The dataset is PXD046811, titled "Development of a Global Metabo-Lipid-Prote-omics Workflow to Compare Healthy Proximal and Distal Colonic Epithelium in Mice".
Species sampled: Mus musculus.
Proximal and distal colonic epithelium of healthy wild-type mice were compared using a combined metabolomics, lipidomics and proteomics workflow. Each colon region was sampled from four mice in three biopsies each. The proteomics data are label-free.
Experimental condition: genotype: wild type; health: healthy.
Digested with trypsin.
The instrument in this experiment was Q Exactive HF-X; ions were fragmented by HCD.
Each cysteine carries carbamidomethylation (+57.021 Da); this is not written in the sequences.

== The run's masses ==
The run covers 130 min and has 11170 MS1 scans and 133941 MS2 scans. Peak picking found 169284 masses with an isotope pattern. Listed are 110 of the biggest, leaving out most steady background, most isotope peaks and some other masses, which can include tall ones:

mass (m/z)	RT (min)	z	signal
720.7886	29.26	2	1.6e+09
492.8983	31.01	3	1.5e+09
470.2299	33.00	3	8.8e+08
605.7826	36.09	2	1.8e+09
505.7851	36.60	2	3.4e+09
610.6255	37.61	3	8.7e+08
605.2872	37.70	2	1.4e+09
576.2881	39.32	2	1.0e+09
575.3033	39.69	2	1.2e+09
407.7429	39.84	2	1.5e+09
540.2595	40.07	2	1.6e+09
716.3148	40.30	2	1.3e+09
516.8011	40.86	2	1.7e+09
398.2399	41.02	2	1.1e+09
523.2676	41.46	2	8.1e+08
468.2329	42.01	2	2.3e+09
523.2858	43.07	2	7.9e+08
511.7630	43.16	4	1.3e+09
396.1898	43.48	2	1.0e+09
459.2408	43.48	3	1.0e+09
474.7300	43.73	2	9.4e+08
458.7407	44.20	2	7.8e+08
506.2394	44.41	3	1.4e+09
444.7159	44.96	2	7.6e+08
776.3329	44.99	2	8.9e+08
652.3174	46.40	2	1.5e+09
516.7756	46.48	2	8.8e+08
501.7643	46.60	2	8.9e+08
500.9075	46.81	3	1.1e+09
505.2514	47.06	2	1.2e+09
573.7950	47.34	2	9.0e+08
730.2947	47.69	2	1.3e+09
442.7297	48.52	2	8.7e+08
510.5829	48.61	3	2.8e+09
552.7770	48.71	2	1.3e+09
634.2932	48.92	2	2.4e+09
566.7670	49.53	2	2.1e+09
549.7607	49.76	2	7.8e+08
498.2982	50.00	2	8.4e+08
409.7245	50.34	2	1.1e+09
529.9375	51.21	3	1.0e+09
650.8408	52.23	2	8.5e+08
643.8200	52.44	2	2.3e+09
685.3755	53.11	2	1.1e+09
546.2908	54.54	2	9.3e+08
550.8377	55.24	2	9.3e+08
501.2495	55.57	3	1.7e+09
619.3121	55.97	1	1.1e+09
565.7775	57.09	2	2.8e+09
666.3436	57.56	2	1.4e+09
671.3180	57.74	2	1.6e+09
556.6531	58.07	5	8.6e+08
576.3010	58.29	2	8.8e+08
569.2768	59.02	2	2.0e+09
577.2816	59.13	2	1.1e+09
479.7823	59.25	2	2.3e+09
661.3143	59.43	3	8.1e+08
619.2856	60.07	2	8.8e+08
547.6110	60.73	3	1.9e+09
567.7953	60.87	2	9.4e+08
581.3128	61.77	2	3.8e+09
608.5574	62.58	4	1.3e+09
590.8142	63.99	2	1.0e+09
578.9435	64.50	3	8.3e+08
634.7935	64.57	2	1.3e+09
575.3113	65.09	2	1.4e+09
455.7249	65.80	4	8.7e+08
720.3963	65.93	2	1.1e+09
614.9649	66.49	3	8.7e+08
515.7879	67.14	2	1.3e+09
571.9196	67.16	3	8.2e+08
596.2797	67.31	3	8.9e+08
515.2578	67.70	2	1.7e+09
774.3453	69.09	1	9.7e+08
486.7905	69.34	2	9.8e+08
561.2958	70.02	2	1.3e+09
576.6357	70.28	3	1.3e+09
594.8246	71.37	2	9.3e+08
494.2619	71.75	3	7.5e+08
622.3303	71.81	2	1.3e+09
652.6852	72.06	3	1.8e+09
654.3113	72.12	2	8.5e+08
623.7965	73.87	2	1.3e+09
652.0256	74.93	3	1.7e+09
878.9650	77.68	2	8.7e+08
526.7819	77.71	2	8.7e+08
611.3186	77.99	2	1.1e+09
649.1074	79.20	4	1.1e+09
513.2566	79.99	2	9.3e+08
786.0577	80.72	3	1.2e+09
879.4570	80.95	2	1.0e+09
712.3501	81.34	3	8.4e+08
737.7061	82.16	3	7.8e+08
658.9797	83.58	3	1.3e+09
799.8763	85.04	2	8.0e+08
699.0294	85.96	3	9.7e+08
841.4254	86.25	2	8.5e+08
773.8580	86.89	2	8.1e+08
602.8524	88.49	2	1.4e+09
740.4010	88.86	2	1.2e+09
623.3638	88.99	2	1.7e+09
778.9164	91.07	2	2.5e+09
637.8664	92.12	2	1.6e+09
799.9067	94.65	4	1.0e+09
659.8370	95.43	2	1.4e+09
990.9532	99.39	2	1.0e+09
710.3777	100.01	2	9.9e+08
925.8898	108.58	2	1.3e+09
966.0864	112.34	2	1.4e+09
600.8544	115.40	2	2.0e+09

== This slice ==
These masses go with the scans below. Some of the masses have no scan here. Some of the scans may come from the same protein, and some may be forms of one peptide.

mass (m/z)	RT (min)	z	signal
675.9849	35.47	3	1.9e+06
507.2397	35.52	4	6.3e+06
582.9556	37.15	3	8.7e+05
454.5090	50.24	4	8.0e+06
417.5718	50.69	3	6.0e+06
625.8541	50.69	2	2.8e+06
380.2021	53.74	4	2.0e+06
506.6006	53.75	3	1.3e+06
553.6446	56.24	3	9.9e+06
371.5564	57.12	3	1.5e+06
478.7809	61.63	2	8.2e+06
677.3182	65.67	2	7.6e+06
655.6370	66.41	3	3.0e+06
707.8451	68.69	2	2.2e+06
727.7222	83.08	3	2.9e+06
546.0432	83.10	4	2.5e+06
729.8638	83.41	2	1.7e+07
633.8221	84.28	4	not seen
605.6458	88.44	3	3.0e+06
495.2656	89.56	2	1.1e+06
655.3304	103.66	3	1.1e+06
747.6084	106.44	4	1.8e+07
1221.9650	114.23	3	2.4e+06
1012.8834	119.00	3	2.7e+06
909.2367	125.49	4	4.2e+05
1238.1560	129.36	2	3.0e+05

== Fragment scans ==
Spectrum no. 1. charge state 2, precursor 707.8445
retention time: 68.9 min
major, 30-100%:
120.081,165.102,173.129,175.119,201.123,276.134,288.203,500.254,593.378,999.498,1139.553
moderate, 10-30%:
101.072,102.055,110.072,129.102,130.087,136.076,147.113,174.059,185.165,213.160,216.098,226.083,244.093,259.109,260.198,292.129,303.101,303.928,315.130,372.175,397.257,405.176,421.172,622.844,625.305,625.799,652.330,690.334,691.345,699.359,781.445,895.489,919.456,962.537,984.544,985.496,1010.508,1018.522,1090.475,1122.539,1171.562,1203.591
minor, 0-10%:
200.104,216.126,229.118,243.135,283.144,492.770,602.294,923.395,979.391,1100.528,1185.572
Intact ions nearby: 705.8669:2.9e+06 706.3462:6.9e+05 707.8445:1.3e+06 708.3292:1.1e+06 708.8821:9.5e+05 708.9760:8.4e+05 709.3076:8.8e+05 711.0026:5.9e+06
Call: FQEDNGMPVHLK, almost certain
Protein: Cytochrome c oxidase subunit 7A2, mitochondrial (Cox7a2, P48771)
Identified fragments:
  147.113 y1+
  260.198 y2+
  397.257 y3+
  593.378 y5+
  781.445 y7+
  895.489 y8+
  1010.508 y9+
  1139.553 y10+
  276.134 b2+
  405.176 b3+
  129.102 y1-H2O+
  130.087 y1-NH3+
  1122.539 y10-NH3+
  625.305 y11-H2O++
  625.799 y11-NH3++
  259.109 b2-NH3+
  101.072 immonium Q
  102.055 immonium E
  110.072 immonium H
  120.081 immonium F

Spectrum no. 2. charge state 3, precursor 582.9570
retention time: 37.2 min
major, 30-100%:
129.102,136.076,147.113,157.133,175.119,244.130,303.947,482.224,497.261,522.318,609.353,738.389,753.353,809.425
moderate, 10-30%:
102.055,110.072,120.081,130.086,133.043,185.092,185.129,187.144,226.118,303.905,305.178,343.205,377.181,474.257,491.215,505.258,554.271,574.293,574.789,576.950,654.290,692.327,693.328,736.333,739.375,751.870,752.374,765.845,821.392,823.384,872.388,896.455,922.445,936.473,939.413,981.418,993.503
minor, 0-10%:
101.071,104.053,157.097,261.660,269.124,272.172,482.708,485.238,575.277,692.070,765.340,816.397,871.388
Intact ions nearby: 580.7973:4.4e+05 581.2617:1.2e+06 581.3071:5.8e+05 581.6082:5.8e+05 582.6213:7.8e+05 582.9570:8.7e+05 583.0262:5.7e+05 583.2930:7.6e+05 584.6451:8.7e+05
Call: KDPSGPGNPSAESPLHR picked at isotope +1, almost certain
Protein: Hepatocyte nuclear factor 3-alpha (Foxa1, P35582)
Identified fragments:
  175.119 y1+
  522.318 y4+
  261.660 y4++
  609.353 y5+
  305.178 y5++
  738.389 y6+
  809.425 y7+
  896.455 y8+
  993.503 y9+
  497.261 y9++
  554.271 y10++
  751.870 y15++
  244.130 b2+
  485.238 b5+
  753.353 b8+
  377.181 b8++
  226.118 b2-H2O+
  736.333 b8-NH3+
  576.950 prec-NH3+++
  269.124 internal-PGN
  102.055 immonium E
  110.072 immonium H
  752.374 y15++ iso1

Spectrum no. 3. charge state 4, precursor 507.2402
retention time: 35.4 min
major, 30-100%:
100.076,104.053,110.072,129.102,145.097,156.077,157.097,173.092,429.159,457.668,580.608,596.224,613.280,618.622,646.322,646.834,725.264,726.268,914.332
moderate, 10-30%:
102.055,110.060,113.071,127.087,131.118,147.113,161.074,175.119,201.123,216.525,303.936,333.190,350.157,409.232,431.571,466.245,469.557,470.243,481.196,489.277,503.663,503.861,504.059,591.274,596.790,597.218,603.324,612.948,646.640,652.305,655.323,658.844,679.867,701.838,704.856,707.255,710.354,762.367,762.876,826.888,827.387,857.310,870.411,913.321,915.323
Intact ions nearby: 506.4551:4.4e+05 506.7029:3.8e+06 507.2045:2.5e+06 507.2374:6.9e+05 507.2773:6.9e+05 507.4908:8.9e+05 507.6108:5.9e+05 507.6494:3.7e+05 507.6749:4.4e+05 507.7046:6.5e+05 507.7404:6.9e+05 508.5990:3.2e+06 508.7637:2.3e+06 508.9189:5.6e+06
Call: ATNSEDVKEEEEAKQYR, almost certain
Protein: 1-phosphatidylinositol 4,5-bisphosphate phosphodiesterase beta-3 (Plcb3, P51432)
Identified fragments:
  175.119 y1+
  466.245 y3+
  333.190 y5++
  591.274 y9++
  655.323 y10++
  704.856 y11++
  470.243 y11+++
  762.367 y12++
  826.888 y13++
  870.411 y14++
  580.608 y14+++
  618.622 y15+++
  652.305 y16+++
  173.092 b2+
  646.322 y10-H2O++
  827.387 b8-H2O+
  145.097 a2+
  102.055 immonium E
  762.876 y12++ iso1
Apparently also in the isolation window: VGMEDMGHH [z=2] - y1+ 156.077, b2+ 157.097, y3+ 350.157, y4+ 481.196, y5+ 596.224, y6+ 725.264

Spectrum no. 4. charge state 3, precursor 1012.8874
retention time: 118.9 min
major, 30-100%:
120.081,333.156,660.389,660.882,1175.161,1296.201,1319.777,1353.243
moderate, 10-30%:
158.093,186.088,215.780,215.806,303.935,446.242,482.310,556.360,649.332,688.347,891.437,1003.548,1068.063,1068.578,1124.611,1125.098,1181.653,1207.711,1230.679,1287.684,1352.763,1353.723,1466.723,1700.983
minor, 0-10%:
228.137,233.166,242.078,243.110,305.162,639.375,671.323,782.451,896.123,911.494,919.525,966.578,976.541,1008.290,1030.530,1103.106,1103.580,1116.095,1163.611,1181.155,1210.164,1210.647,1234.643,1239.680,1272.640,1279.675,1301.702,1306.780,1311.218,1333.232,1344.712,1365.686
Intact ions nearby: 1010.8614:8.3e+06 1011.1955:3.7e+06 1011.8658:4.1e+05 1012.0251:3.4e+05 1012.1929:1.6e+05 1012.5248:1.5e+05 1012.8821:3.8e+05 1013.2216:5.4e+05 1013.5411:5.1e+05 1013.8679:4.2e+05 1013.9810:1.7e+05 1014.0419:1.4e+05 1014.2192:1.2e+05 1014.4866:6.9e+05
Call: NAFINQPTAELHPNGLPPSYTIILLFR, highly likely
Protein: Collagen alpha-1(XII) chain (Col12a1, Q60847)
Identified fragments:
  1319.777 y11+
  660.389 y11++
  1700.983 y15+
  919.525 y16++
  1175.161 y21++
  1296.201 y23++
  1352.763 y24++
  186.088 b2+
  333.156 b3+
  446.242 b4+
  688.347 b6+
  1301.702 b24++
  1230.679 y22-NH3++
  1287.684 y23-NH3++
  671.323 b6-NH3+
  158.093 a2+
  305.162 a3+
  228.137 internal-IN
  243.110 internal-NQ
  649.332 internal-PTAELH
  120.081 immonium F

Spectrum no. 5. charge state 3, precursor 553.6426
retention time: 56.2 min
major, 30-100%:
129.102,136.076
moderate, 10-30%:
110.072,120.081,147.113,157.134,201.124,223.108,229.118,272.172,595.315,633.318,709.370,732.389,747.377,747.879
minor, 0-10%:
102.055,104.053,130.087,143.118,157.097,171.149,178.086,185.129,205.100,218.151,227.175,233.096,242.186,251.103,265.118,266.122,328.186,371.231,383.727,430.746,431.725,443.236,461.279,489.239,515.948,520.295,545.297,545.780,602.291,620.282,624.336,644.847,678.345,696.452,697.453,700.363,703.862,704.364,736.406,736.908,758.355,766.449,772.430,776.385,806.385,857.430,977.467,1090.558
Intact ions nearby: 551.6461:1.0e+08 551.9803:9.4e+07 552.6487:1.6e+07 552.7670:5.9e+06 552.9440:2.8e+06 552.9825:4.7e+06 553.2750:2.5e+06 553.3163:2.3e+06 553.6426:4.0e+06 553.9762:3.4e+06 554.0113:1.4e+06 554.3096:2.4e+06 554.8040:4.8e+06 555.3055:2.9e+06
Call: LKEVVLDTHTTQFK, almost certain
Protein: 1-phosphatidylinositol 4,5-bisphosphate phosphodiesterase beta-3 (Plcb3, P51432)
Identified fragments:
  147.113 y1+
  624.336 y5+
  431.725 y7++
  977.467 y8+
  489.239 y8++
  1090.558 y9+
  545.780 y9++
  595.315 y10++
  644.847 y11++
  709.370 y12++
  515.948 y13+++
  242.186 b2+
  371.231 b3+
  129.102 y1-H2O+
  130.087 y1-NH3+
  700.363 y12-H2O++
  328.186 internal-EVV
  102.055 immonium E
  110.072 immonium H
  120.081 immonium F

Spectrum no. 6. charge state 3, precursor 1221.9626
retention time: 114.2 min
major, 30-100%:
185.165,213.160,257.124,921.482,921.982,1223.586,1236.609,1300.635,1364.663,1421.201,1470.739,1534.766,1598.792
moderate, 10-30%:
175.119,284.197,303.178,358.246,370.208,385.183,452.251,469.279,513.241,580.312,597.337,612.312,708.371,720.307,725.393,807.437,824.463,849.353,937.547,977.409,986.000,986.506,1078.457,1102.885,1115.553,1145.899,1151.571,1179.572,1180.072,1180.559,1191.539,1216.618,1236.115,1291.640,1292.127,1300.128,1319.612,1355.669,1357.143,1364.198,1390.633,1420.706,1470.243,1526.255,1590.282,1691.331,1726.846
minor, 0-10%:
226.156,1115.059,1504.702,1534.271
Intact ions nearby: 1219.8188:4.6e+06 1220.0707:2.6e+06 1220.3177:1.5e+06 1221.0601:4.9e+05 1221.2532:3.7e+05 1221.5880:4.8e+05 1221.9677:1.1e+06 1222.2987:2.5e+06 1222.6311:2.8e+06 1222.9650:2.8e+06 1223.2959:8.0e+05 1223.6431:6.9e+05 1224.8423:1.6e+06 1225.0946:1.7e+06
Call: LVAGQQQVLQQLEEEEPKLLAQLTQECQEQR, almost certain
Protein: 1-phosphatidylinositol 4,5-bisphosphate phosphodiesterase beta-3 (Plcb3, P51432)
Identified fragments:
  175.119 y1+
  303.178 y2+
  720.307 y5+
  849.353 y6+
  977.409 y7+
  1078.457 y8+
  1191.539 y9+
  1319.612 y10+
  1390.633 y11+
  921.482 y15++
  986.000 y16++
  1179.572 y19++
  1236.115 y20++
  1300.128 y21++
  1420.706 y23++
  1470.243 y24++
  1534.271 y25++
  213.160 b2+
  284.197 b3+
  469.279 b5+
  597.337 b6+
  725.393 b7+
  824.463 b8+
  937.547 b9+
  1598.792 y13-H2O+
  452.251 b5-NH3+
  580.312 b6-NH3+
  708.371 b7-NH3+
  807.437 b8-NH3+
  185.165 a2+
  226.156 internal-PK
  257.124 internal-QQ
  370.208 internal-LQQ
  385.183 internal-QQQ
  921.982 y15++ iso1
  986.506 y16++ iso1
  1180.072 y19++ iso1
  1236.609 y20++ iso1

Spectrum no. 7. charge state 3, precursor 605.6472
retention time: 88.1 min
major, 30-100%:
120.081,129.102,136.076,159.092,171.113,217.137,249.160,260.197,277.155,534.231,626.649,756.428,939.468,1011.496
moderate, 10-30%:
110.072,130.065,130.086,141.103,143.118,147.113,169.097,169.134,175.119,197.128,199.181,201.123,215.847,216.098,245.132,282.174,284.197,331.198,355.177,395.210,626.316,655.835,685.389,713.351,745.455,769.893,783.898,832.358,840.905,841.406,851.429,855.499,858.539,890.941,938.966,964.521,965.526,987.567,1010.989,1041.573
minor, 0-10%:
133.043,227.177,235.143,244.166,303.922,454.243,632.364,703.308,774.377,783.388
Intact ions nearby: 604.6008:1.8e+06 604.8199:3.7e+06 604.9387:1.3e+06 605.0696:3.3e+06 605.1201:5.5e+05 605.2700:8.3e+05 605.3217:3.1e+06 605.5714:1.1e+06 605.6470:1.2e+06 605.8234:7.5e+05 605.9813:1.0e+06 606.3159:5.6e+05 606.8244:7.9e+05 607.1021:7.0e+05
Call: IYIDCYEIIEKDIK, almost certain
Protein: Collagen alpha-1(XII) chain (Col12a1, Q60847)
Identified fragments:
  147.113 y1+
  260.197 y2+
  632.364 y5+
  745.455 y6+
  858.539 y7+
  987.567 y8+
  655.835 y10++
  713.351 y11++
  769.893 y12++
  851.429 y13++
  277.155 b2+
  129.102 y1-H2O+
  130.086 y1-NH3+
  249.160 a2+
  133.043 immonium C(cam)
  136.076 immonium Y

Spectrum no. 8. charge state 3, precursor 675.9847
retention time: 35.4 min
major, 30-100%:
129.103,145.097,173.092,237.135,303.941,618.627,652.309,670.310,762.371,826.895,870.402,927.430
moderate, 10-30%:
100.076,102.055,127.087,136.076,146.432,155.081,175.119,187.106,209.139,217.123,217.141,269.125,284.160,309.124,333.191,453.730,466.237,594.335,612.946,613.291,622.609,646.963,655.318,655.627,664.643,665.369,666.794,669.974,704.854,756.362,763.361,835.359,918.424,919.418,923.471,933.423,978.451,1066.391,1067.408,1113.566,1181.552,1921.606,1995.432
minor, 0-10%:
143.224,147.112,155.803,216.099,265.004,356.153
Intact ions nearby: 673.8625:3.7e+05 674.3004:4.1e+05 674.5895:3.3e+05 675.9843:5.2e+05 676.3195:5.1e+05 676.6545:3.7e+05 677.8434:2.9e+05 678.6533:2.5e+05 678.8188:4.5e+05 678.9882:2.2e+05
The same neutral mass as scan 3, in a different charge state and at about the same time. Shared peaks include that scan's y5++, y10++, y11++, y12++, y13++, y14++, y15+++ and y16+++.
Call: ATNSEDVKEEEEAKQYR, almost certain
Protein: 1-phosphatidylinositol 4,5-bisphosphate phosphodiesterase beta-3 (Plcb3, P51432)
Identified fragments:
  175.119 y1+
  466.237 y3+
  594.335 y4+
  665.369 y5+
  333.191 y5++
  923.471 y7+
  1181.552 y9+
  655.318 y10++
  704.854 y11++
  762.371 y12++
  826.895 y13++
  870.402 y14++
  927.430 y15++
  618.627 y15+++
  652.309 y16+++
  173.092 b2+
  918.424 y15-H2O++
  155.081 b2-H2O+
  269.125 b3-H2O+
  356.153 b4-H2O+
  145.097 a2+
  669.974 prec-H2O+++
  670.310 prec-NH3+++
  216.099 internal-TN
  102.055 immonium E
  136.076 immonium Y

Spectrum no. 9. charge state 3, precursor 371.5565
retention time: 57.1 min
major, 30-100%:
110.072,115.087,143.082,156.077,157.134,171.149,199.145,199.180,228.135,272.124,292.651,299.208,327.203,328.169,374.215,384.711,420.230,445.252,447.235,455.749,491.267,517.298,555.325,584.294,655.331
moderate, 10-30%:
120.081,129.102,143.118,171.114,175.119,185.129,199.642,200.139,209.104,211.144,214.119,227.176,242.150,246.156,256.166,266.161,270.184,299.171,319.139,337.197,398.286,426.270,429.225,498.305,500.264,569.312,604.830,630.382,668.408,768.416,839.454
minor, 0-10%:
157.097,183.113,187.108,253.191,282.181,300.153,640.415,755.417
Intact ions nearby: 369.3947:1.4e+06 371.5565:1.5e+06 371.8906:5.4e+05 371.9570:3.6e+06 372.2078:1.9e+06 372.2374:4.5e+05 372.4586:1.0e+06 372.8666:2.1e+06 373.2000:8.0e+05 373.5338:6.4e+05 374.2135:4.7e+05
Call: RLLDGLAQAR, highly likely
Protein: 1-phosphatidylinositol 4,5-bisphosphate phosphodiesterase beta-3 (Plcb3, P51432)
Identified fragments:
  175.119 y1+
  246.156 y2+
  374.215 y3+
  445.252 y4+
  498.305 b4+
  555.325 b5+
  668.408 b6+
  640.415 a6+

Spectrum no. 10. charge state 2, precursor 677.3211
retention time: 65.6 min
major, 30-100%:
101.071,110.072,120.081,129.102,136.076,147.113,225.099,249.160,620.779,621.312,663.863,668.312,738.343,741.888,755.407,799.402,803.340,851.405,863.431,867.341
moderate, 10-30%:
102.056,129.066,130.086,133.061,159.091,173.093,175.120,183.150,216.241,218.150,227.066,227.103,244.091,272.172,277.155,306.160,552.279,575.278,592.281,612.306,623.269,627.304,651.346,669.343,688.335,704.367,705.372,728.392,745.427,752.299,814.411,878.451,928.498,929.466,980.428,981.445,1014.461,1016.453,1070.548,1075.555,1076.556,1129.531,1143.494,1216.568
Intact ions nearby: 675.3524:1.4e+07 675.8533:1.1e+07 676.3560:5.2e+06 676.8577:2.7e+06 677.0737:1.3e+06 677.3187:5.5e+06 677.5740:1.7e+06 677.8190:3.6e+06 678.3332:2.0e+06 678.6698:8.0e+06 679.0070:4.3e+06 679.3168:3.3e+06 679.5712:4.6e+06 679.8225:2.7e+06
Call: HSLSFNDCFVK, highly likely
Protein: Hepatocyte nuclear factor 3-alpha (Foxa1, P35582) (or a close relative)
Identified fragments:
  147.113 y1+
  668.312 y5+
  1016.453 y8+
  1129.531 y9+
  1216.568 y10+
  225.099 b2+
  129.102 y1-H2O+
  130.086 y1-NH3+
  110.072 immonium H
  120.081 immonium F

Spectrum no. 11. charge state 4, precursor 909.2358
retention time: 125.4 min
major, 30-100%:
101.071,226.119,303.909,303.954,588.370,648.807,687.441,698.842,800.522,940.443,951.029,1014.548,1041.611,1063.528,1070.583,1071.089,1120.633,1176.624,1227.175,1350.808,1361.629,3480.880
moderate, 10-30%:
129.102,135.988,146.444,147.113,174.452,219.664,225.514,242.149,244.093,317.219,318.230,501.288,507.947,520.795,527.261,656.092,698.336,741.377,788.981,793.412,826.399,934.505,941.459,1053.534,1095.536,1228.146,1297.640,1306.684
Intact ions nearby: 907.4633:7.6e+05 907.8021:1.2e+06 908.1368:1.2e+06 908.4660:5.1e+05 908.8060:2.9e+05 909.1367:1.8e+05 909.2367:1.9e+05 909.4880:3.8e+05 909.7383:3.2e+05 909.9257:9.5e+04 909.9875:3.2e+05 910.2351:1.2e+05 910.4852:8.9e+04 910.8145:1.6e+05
Call: VMDMHLVNIQDVVLQENLEKEDQILVSLAGLK, highly likely
Protein: TBC1 domain family member 5 (Tbc1d5, Q80XQ2)
Identified fragments:
  147.113 y1+
  317.219 y3+
  588.370 y6+
  687.441 y7+
  800.522 y8+
  1070.583 y19++
  1227.175 y22++
  826.399 b7+
  940.443 b8+
  1053.534 b9+
  527.261 b9++
  648.807 b11++
  698.336 b12++
  129.102 y1-H2O+
  242.149 internal-LAG
  101.071 immonium Q
  698.842 b12++ iso1
  1071.089 y19++ iso1

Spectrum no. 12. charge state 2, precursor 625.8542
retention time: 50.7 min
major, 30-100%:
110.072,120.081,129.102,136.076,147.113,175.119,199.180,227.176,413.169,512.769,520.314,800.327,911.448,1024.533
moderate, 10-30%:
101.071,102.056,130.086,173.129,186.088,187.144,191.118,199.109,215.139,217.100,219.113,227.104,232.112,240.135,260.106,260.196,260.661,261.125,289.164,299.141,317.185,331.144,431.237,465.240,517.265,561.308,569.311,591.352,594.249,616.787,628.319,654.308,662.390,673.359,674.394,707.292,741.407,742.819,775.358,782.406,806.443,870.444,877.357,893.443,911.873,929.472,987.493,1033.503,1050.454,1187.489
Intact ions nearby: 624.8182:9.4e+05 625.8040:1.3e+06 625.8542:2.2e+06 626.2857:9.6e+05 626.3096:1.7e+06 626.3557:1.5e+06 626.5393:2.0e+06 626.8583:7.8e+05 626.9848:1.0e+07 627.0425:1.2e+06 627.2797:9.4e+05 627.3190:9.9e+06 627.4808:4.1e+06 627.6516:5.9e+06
Call: LLIEKYETNK, almost certain
Protein: 1-phosphatidylinositol 4,5-bisphosphate phosphodiesterase beta-3 (Plcb3, P51432)
Identified fragments:
  147.113 y1+
  654.308 y5+
  782.406 y6+
  911.448 y7+
  1024.533 y8+
  512.769 y8++
  569.311 y9++
  227.176 b2+
  129.102 y1-H2O+
  130.086 y1-NH3+
  893.443 y7-H2O+
  199.180 a2+
  102.056 immonium E
  136.076 immonium Y

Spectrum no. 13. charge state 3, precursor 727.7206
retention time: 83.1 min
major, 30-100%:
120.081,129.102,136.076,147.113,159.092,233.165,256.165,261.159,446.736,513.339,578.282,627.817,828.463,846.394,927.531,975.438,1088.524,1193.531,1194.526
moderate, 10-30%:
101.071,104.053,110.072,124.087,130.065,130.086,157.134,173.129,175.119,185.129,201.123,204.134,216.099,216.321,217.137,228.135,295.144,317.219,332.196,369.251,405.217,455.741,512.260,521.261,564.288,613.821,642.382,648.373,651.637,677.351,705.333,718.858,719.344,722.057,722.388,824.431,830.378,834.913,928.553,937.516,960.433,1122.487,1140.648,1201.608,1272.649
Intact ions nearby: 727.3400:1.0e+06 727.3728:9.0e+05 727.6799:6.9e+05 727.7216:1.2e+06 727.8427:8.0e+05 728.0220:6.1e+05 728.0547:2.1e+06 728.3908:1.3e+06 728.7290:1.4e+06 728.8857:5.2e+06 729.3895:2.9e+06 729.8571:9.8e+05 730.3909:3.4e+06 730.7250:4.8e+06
Call: LRDVTHSTMNVVWEPVLGK, almost certain
Protein: Collagen alpha-1(XII) chain (Col12a1, Q60847)
Identified fragments:
  147.113 y1+
  204.134 y2+
  317.219 y3+
  513.339 y5+
  642.382 y6+
  828.463 y7+
  927.531 y8+
  1140.648 y10+
  722.388 b6+
  405.217 b7++
  455.741 b8++
  521.261 b9++
  578.282 b10++
  627.817 b11++
  677.351 b12++
  834.913 b14++
  129.102 y1-H2O+
  130.086 y1-NH3+
  446.736 b8-H2O++
  512.260 b9-H2O++
  173.129 internal-VT-CO
  201.123 internal-VT
  104.053 immonium M
  110.072 immonium H
  159.092 immonium W

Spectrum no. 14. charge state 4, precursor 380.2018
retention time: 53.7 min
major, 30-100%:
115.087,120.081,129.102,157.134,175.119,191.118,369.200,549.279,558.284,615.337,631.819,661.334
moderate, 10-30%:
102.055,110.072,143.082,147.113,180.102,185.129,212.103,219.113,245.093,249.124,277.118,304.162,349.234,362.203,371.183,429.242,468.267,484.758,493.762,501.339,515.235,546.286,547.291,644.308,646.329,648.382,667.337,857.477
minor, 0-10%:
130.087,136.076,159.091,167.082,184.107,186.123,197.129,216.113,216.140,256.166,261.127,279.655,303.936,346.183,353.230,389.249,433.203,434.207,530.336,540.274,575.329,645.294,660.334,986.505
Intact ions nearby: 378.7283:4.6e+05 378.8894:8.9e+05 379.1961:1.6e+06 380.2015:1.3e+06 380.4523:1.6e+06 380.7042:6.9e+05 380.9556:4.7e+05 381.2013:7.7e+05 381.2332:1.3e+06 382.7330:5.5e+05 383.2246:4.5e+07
Call: IAAFEEGGKFVGHR, almost certain
Protein: 1-phosphatidylinositol 4,5-bisphosphate phosphodiesterase beta-3 (Plcb3, P51432)
Identified fragments:
  175.119 y1+
  369.200 y3+
  468.267 y4+
  615.337 y5+
  857.477 y8+
  429.242 y8++
  493.762 y9++
  558.284 y10++
  631.819 y11++
  667.337 y12++
  185.129 b2+
  256.166 b3+
  484.758 y9-H2O++
  549.279 y10-H2O++
  157.134 a2+
  115.087 internal-AA-CO
  143.082 internal-AA
  186.123 internal-GK
  191.118 internal-AF-CO
  219.113 internal-AF
  249.124 internal-FE-CO
  277.118 internal-FE
  102.055 immonium E
  110.072 immonium H
  120.081 immonium F

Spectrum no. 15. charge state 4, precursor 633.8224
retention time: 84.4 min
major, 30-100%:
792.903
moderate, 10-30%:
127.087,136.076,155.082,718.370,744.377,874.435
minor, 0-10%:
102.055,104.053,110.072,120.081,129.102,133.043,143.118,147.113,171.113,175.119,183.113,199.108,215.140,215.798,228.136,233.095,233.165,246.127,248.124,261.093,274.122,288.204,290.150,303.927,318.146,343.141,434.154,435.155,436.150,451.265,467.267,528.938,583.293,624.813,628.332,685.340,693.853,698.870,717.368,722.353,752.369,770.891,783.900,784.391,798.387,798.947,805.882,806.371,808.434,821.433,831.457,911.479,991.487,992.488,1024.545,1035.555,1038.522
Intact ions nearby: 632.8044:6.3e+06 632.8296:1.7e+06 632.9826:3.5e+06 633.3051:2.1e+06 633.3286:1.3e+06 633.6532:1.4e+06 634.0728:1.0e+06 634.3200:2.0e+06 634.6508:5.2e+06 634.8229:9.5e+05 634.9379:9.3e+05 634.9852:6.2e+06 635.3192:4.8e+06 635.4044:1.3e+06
Call: no peptide assigned

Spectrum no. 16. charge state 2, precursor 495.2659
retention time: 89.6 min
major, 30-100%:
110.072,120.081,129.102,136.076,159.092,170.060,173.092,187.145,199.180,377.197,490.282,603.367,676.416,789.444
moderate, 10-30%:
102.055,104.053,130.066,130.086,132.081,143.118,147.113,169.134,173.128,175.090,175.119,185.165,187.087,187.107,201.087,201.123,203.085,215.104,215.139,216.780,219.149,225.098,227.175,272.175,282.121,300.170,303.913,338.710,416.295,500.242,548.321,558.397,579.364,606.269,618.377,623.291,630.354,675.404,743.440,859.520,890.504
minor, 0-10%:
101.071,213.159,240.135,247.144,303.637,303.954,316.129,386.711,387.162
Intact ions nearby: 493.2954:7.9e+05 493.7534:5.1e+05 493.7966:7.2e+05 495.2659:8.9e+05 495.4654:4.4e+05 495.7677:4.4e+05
Call: AEWLLAMR, almost certain
Protein: L-aminoadipate-semialdehyde dehydrogenase-phosphopantetheinyl transferase (Aasdhppt, Q9CQF6)
Identified fragments:
  175.119 y1+
  377.197 y3+
  490.282 y4+
  603.367 y5+
  789.444 y6+
  201.087 b2+
  387.162 b3+
  386.711 y6-NH3++
  173.092 a2+
  102.055 immonium E
  104.053 immonium M
  159.092 immonium W

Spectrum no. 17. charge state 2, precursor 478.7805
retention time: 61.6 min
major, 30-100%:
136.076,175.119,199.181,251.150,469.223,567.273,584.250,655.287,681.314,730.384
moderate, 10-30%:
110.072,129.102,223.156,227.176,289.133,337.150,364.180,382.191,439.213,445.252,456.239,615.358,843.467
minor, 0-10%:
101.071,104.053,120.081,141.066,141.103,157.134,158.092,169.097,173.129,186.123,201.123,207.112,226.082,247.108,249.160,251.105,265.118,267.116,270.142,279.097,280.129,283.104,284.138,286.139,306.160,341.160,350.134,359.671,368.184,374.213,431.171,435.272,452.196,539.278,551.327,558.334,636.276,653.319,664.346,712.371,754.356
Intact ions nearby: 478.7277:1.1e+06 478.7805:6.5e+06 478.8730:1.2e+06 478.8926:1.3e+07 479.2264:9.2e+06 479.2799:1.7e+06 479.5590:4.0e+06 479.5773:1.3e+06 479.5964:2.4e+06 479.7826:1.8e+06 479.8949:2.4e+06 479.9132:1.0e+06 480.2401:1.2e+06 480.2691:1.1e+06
Relative to scan 9, the neutral mass is about 156.10 Da lighter. Shared peaks include that scan's y1+, y3+ and y4+.
Call: LLDGLAQAR, almost certain
Protein: 1-phosphatidylinositol 4,5-bisphosphate phosphodiesterase beta-3 (Plcb3, P51432)
Identified fragments:
  175.119 y1+
  374.213 y3+
  445.252 y4+
  558.334 y5+
  615.358 y6+
  730.384 y7+
  843.467 y8+
  227.176 b2+
  158.092 y1-NH3+
  712.371 y7-H2O+
  199.181 a2+
  286.139 internal-LDG
  101.071 immonium Q
Apparently also in the isolation window: HIMGQNVADYMR [z=3] - b2+ 251.150, y2+ 306.160, b3+ 382.191, b4+ 439.213, y3+ 469.223, b5+ 567.273, y4+ 584.250, y5+ 655.287, b6+ 681.314, y6+ 754.356

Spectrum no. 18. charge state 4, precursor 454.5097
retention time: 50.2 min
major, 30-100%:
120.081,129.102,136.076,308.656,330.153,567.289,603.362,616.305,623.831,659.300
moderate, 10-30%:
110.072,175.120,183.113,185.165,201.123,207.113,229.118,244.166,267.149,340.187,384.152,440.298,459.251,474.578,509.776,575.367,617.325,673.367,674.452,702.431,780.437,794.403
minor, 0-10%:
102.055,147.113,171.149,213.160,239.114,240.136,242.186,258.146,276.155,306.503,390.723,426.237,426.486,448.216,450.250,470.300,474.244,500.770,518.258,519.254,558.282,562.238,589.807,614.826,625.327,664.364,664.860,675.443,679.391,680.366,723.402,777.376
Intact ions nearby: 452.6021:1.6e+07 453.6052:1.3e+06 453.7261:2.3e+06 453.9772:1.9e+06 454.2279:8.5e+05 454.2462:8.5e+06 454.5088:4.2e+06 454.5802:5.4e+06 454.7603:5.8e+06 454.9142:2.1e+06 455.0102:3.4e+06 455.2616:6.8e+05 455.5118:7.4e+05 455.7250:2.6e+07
Relative to scan 5, the neutral mass is about 156.10 Da heavier. Shared peaks include scan 5's b2+. Shifted by that mass, divided by the ion's charge: scan 5's y5+ to 780.437 (y6+ here), y7++ to 509.776 (y8++ here), y8++ to 567.289 (y9++ here), y9++ to 623.831 (y10++ here), y10++ to 673.367 (y11++ here).
Call: LKEVVLDTHTTQFKR, almost certain
Protein: 1-phosphatidylinositol 4,5-bisphosphate phosphodiesterase beta-3 (Plcb3, P51432)
Identified fragments:
  175.120 y1+
  679.391 y5+
  780.437 y6+
  390.723 y6++
  459.251 y7++
  306.503 y7+++
  509.776 y8++
  340.187 y8+++
  567.289 y9++
  623.831 y10++
  673.367 y11++
  426.237 y14++++
  242.186 b2+
  470.300 b4+
  500.770 y8-H2O++
  558.282 y9-H2O++
  614.826 y10-H2O++
  664.364 y11-H2O++
  664.860 y11-NH3++
  450.250 prec-NH3++++
  102.055 immonium E
  110.072 immonium H
  120.081 immonium F
  426.486 y14++++ iso1

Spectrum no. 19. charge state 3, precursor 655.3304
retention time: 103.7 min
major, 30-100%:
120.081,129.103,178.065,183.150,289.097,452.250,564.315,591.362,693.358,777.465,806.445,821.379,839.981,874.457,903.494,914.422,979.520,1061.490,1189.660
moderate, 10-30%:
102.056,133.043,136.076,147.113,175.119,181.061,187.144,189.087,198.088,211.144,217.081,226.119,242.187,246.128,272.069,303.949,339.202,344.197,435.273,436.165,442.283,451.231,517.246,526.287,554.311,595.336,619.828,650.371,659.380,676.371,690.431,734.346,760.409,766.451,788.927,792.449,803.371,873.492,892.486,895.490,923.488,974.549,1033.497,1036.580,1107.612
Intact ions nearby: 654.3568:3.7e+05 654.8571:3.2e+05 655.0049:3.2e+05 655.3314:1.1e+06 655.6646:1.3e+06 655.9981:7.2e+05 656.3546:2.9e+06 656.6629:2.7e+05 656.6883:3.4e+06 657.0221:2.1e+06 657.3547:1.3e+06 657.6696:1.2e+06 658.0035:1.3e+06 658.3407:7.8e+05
Call: SESIRPDEFPLEIFER, almost certain
Protein: 1-phosphatidylinositol 4,5-bisphosphate phosphodiesterase beta-3 (Plcb3, P51432)
Identified fragments:
  175.119 y1+
  451.231 y3+
  226.119 y3++
  564.315 y4+
  693.358 y5+
  806.445 y6+
  903.494 y7+
  452.250 y7++
  874.457 y14++
  217.081 b2+
  914.422 b8+
  1061.490 b9+
  189.087 a2+
  1033.497 a9+
  102.056 immonium E
  120.081 immonium F
Apparently also in the isolation window: DRDVTFSPATIEEELIK [z=3] - y1+ 147.113, b6+ 734.346, y6+ 760.409, b7+ 821.379, y7+ 873.492, y8+ 974.549

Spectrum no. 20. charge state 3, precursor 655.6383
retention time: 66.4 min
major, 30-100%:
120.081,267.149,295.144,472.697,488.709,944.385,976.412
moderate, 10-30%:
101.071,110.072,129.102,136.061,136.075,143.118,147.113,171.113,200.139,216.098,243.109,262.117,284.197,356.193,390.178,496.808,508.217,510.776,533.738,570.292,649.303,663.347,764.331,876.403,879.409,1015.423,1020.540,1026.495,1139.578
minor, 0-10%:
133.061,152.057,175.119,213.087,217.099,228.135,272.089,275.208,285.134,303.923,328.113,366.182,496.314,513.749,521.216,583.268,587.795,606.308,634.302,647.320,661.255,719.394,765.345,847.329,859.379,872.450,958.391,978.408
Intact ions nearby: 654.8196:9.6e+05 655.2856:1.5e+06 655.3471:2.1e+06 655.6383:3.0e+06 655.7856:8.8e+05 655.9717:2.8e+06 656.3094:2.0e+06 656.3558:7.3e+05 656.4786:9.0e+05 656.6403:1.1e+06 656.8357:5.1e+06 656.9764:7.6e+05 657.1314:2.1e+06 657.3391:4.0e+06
Call: FNQMLNQIPN(deam)DYHSSR, almost certain
Protein: Collagen alpha-1(XII) chain (Col12a1, Q60847)
Identified fragments:
  175.119 y1+
  649.303 y5+
  764.331 y6+
  976.412 y8+
  488.709 y8++
  262.117 b2+
  390.178 b3+
  521.216 b4+
  634.302 b5+
  876.403 b7+
  958.391 y8-H2O+
  859.379 b7-NH3+
  606.308 a5+
  328.113 internal-PN(deam)D
  356.193 internal-LNQ
  101.071 immonium Q
  110.072 immonium H
  120.081 immonium F
  136.075 immonium Y

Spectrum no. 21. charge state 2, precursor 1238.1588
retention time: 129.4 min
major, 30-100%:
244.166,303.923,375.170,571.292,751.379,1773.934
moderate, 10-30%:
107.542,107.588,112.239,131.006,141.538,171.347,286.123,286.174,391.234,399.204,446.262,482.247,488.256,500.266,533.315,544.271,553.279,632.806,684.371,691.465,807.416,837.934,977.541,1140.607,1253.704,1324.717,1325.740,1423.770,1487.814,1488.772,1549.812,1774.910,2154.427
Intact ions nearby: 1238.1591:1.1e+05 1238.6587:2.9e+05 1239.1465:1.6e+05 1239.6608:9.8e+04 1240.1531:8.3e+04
Call: ATMALTLGGTAYAIYLLAM(ox)AAFPK, almost certain
Protein: Cytochrome c oxidase subunit 7A2, mitochondrial (Cox7a2, P48771)
Identified fragments:
  244.166 y2+
  391.234 y3+
  533.315 y5+
  751.379 y7+
  977.541 y9+
  1140.607 y10+
  1253.704 y11+
  1324.717 y12+
  1487.814 y13+
  1773.934 y17+
  375.170 b4+
  488.256 b5+
  286.123 b3-H2O+
  571.292 b6-H2O+
  684.371 b7-H2O+
  286.174 internal-ALT

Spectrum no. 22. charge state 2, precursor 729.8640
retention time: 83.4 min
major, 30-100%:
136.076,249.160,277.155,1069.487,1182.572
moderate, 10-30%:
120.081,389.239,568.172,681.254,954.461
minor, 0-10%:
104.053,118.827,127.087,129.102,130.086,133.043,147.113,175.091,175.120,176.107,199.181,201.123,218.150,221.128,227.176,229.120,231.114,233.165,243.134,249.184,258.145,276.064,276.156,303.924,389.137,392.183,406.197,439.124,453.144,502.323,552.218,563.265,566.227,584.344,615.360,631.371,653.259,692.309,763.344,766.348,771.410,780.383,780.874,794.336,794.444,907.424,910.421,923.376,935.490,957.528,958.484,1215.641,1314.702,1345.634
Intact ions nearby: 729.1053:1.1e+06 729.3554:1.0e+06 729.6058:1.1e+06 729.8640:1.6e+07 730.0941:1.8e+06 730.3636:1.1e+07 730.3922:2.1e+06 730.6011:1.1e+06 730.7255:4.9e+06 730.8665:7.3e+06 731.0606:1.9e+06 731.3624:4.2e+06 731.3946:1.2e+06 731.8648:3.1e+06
Compared with scan 7, the neutral mass is about 356.21 Da lighter. Recurring here: that scan's b2+ and y1+. Moved by the same mass: scan 7's y5+ to 276.156 (y2+ here), y6+ to 389.239 (y3+ here), y7+ to 502.323 (y4+ here), y8+ to 631.371 (y5+ here).
Call: IYIDCYEIIEK, almost certain
Protein: Collagen alpha-1(XII) chain (Col12a1, Q60847)
Identified fragments:
  147.113 y1+
  276.156 y2+
  389.239 y3+
  502.323 y4+
  631.371 y5+
  954.461 y7+
  1069.487 y8+
  1182.572 y9+
  1345.634 y10+
  277.155 b2+
  129.102 y1-H2O+
  130.086 y1-NH3+
  258.145 y2-H2O+
  249.160 a2+
  199.181 internal-II-CO
  201.123 internal-ID-CO
  227.176 internal-II
  229.120 internal-ID
  243.134 internal-EI
  276.064 internal-DC
  392.183 internal-YID
  406.197 internal-YEI
  453.144 internal-CYE
  566.227 internal-CYEI
  568.172 internal-DCYE
  133.043 immonium C(cam)
  136.076 immonium Y

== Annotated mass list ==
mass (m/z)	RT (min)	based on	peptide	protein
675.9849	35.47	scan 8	ATNSEDVKEEEEAKQYR	Plcb3
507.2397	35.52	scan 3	ATNSEDVKEEEEAKQYR	Plcb3
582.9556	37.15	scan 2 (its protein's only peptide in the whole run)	KDPSGPGNPSAESPLHR picked at isotope +1	Foxa1 (rests on one peptide)
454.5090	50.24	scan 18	LKEVVLDTHTTQFKR	Plcb3
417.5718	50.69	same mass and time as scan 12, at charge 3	LLIEKYETNK	Plcb3
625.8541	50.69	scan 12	LLIEKYETNK	Plcb3
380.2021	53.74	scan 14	IAAFEEGGKFVGHR	Plcb3
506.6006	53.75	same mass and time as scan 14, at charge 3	IAAFEEGGKFVGHR	Plcb3
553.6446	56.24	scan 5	LKEVVLDTHTTQFK	Plcb3
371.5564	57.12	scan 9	RLLDGLAQAR	Plcb3
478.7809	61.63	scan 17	LLDGLAQAR	Plcb3
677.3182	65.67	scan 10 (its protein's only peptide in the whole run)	HSLSFNDCFVK	Foxa1 (or a close relative) (rests on one peptide)
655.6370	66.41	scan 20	FNQMLNQIPN(deam)DYHSSR	Col12a1
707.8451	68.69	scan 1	FQEDNGMPVHLK	Cox7a2
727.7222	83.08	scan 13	LRDVTHSTMNVVWEPVLGK	Col12a1
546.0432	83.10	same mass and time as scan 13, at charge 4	LRDVTHSTMNVVWEPVLGK	Col12a1
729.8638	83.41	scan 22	IYIDCYEIIEK	Col12a1
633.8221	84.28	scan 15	unassigned	-
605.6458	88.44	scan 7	IYIDCYEIIEKDIK	Col12a1
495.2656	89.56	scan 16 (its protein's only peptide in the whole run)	AEWLLAMR	Aasdhppt (rests on one peptide)
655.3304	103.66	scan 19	SESIRPDEFPLEIFER	Plcb3
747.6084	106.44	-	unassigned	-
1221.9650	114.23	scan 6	LVAGQQQVLQQLEEEEPKLLAQLTQECQEQR	Plcb3
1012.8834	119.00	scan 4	NAFINQPTAELHPNGLPPSYTIILLFR	Col12a1
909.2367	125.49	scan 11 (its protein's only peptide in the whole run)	VMDMHLVNIQDVVLQENLEKEDQILVSLAGLK	Tbc1d5 (rests on one peptide)
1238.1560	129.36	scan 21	ATMALTLGGTAYAIYLLAM(ox)AAFPK	Cox7a2

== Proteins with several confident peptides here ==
- Scans 1 and 21: 2 peptides of Cytochrome c oxidase subunit 7A2, mitochondrial (Cox7a2, P48771). These scans cover residues 35-46 and 57-80 of its 83 residues.
- Scans 2 and 10: 2 peptides of Hepatocyte nuclear factor 3-alpha (Foxa1, P35582). These scans cover residues 220-230 and 291-307 of its 468 residues. 1 of the peptides could also come from a close relative.
- Scans 3, 5, 6, 8, 9, 12, 14, 17, 18 and 19: 9 peptides of 1-phosphatidylinositol 4,5-bisphosphate phosphodiesterase beta-3 (Plcb3, P51432). These scans cover residues 200-215, 274-283, 797-810, 992-1001, 1016-1032, 1068-1082 and 1150-1180 of its 1234 residues.
- Scans 4, 7, 13, 20 and 22: 5 peptides of Collagen alpha-1(XII) chain (Col12a1, Q60847). These scans cover residues 1574-1592, 2560-2586, 2664-2677 and 2925-2940 of its 3120 residues.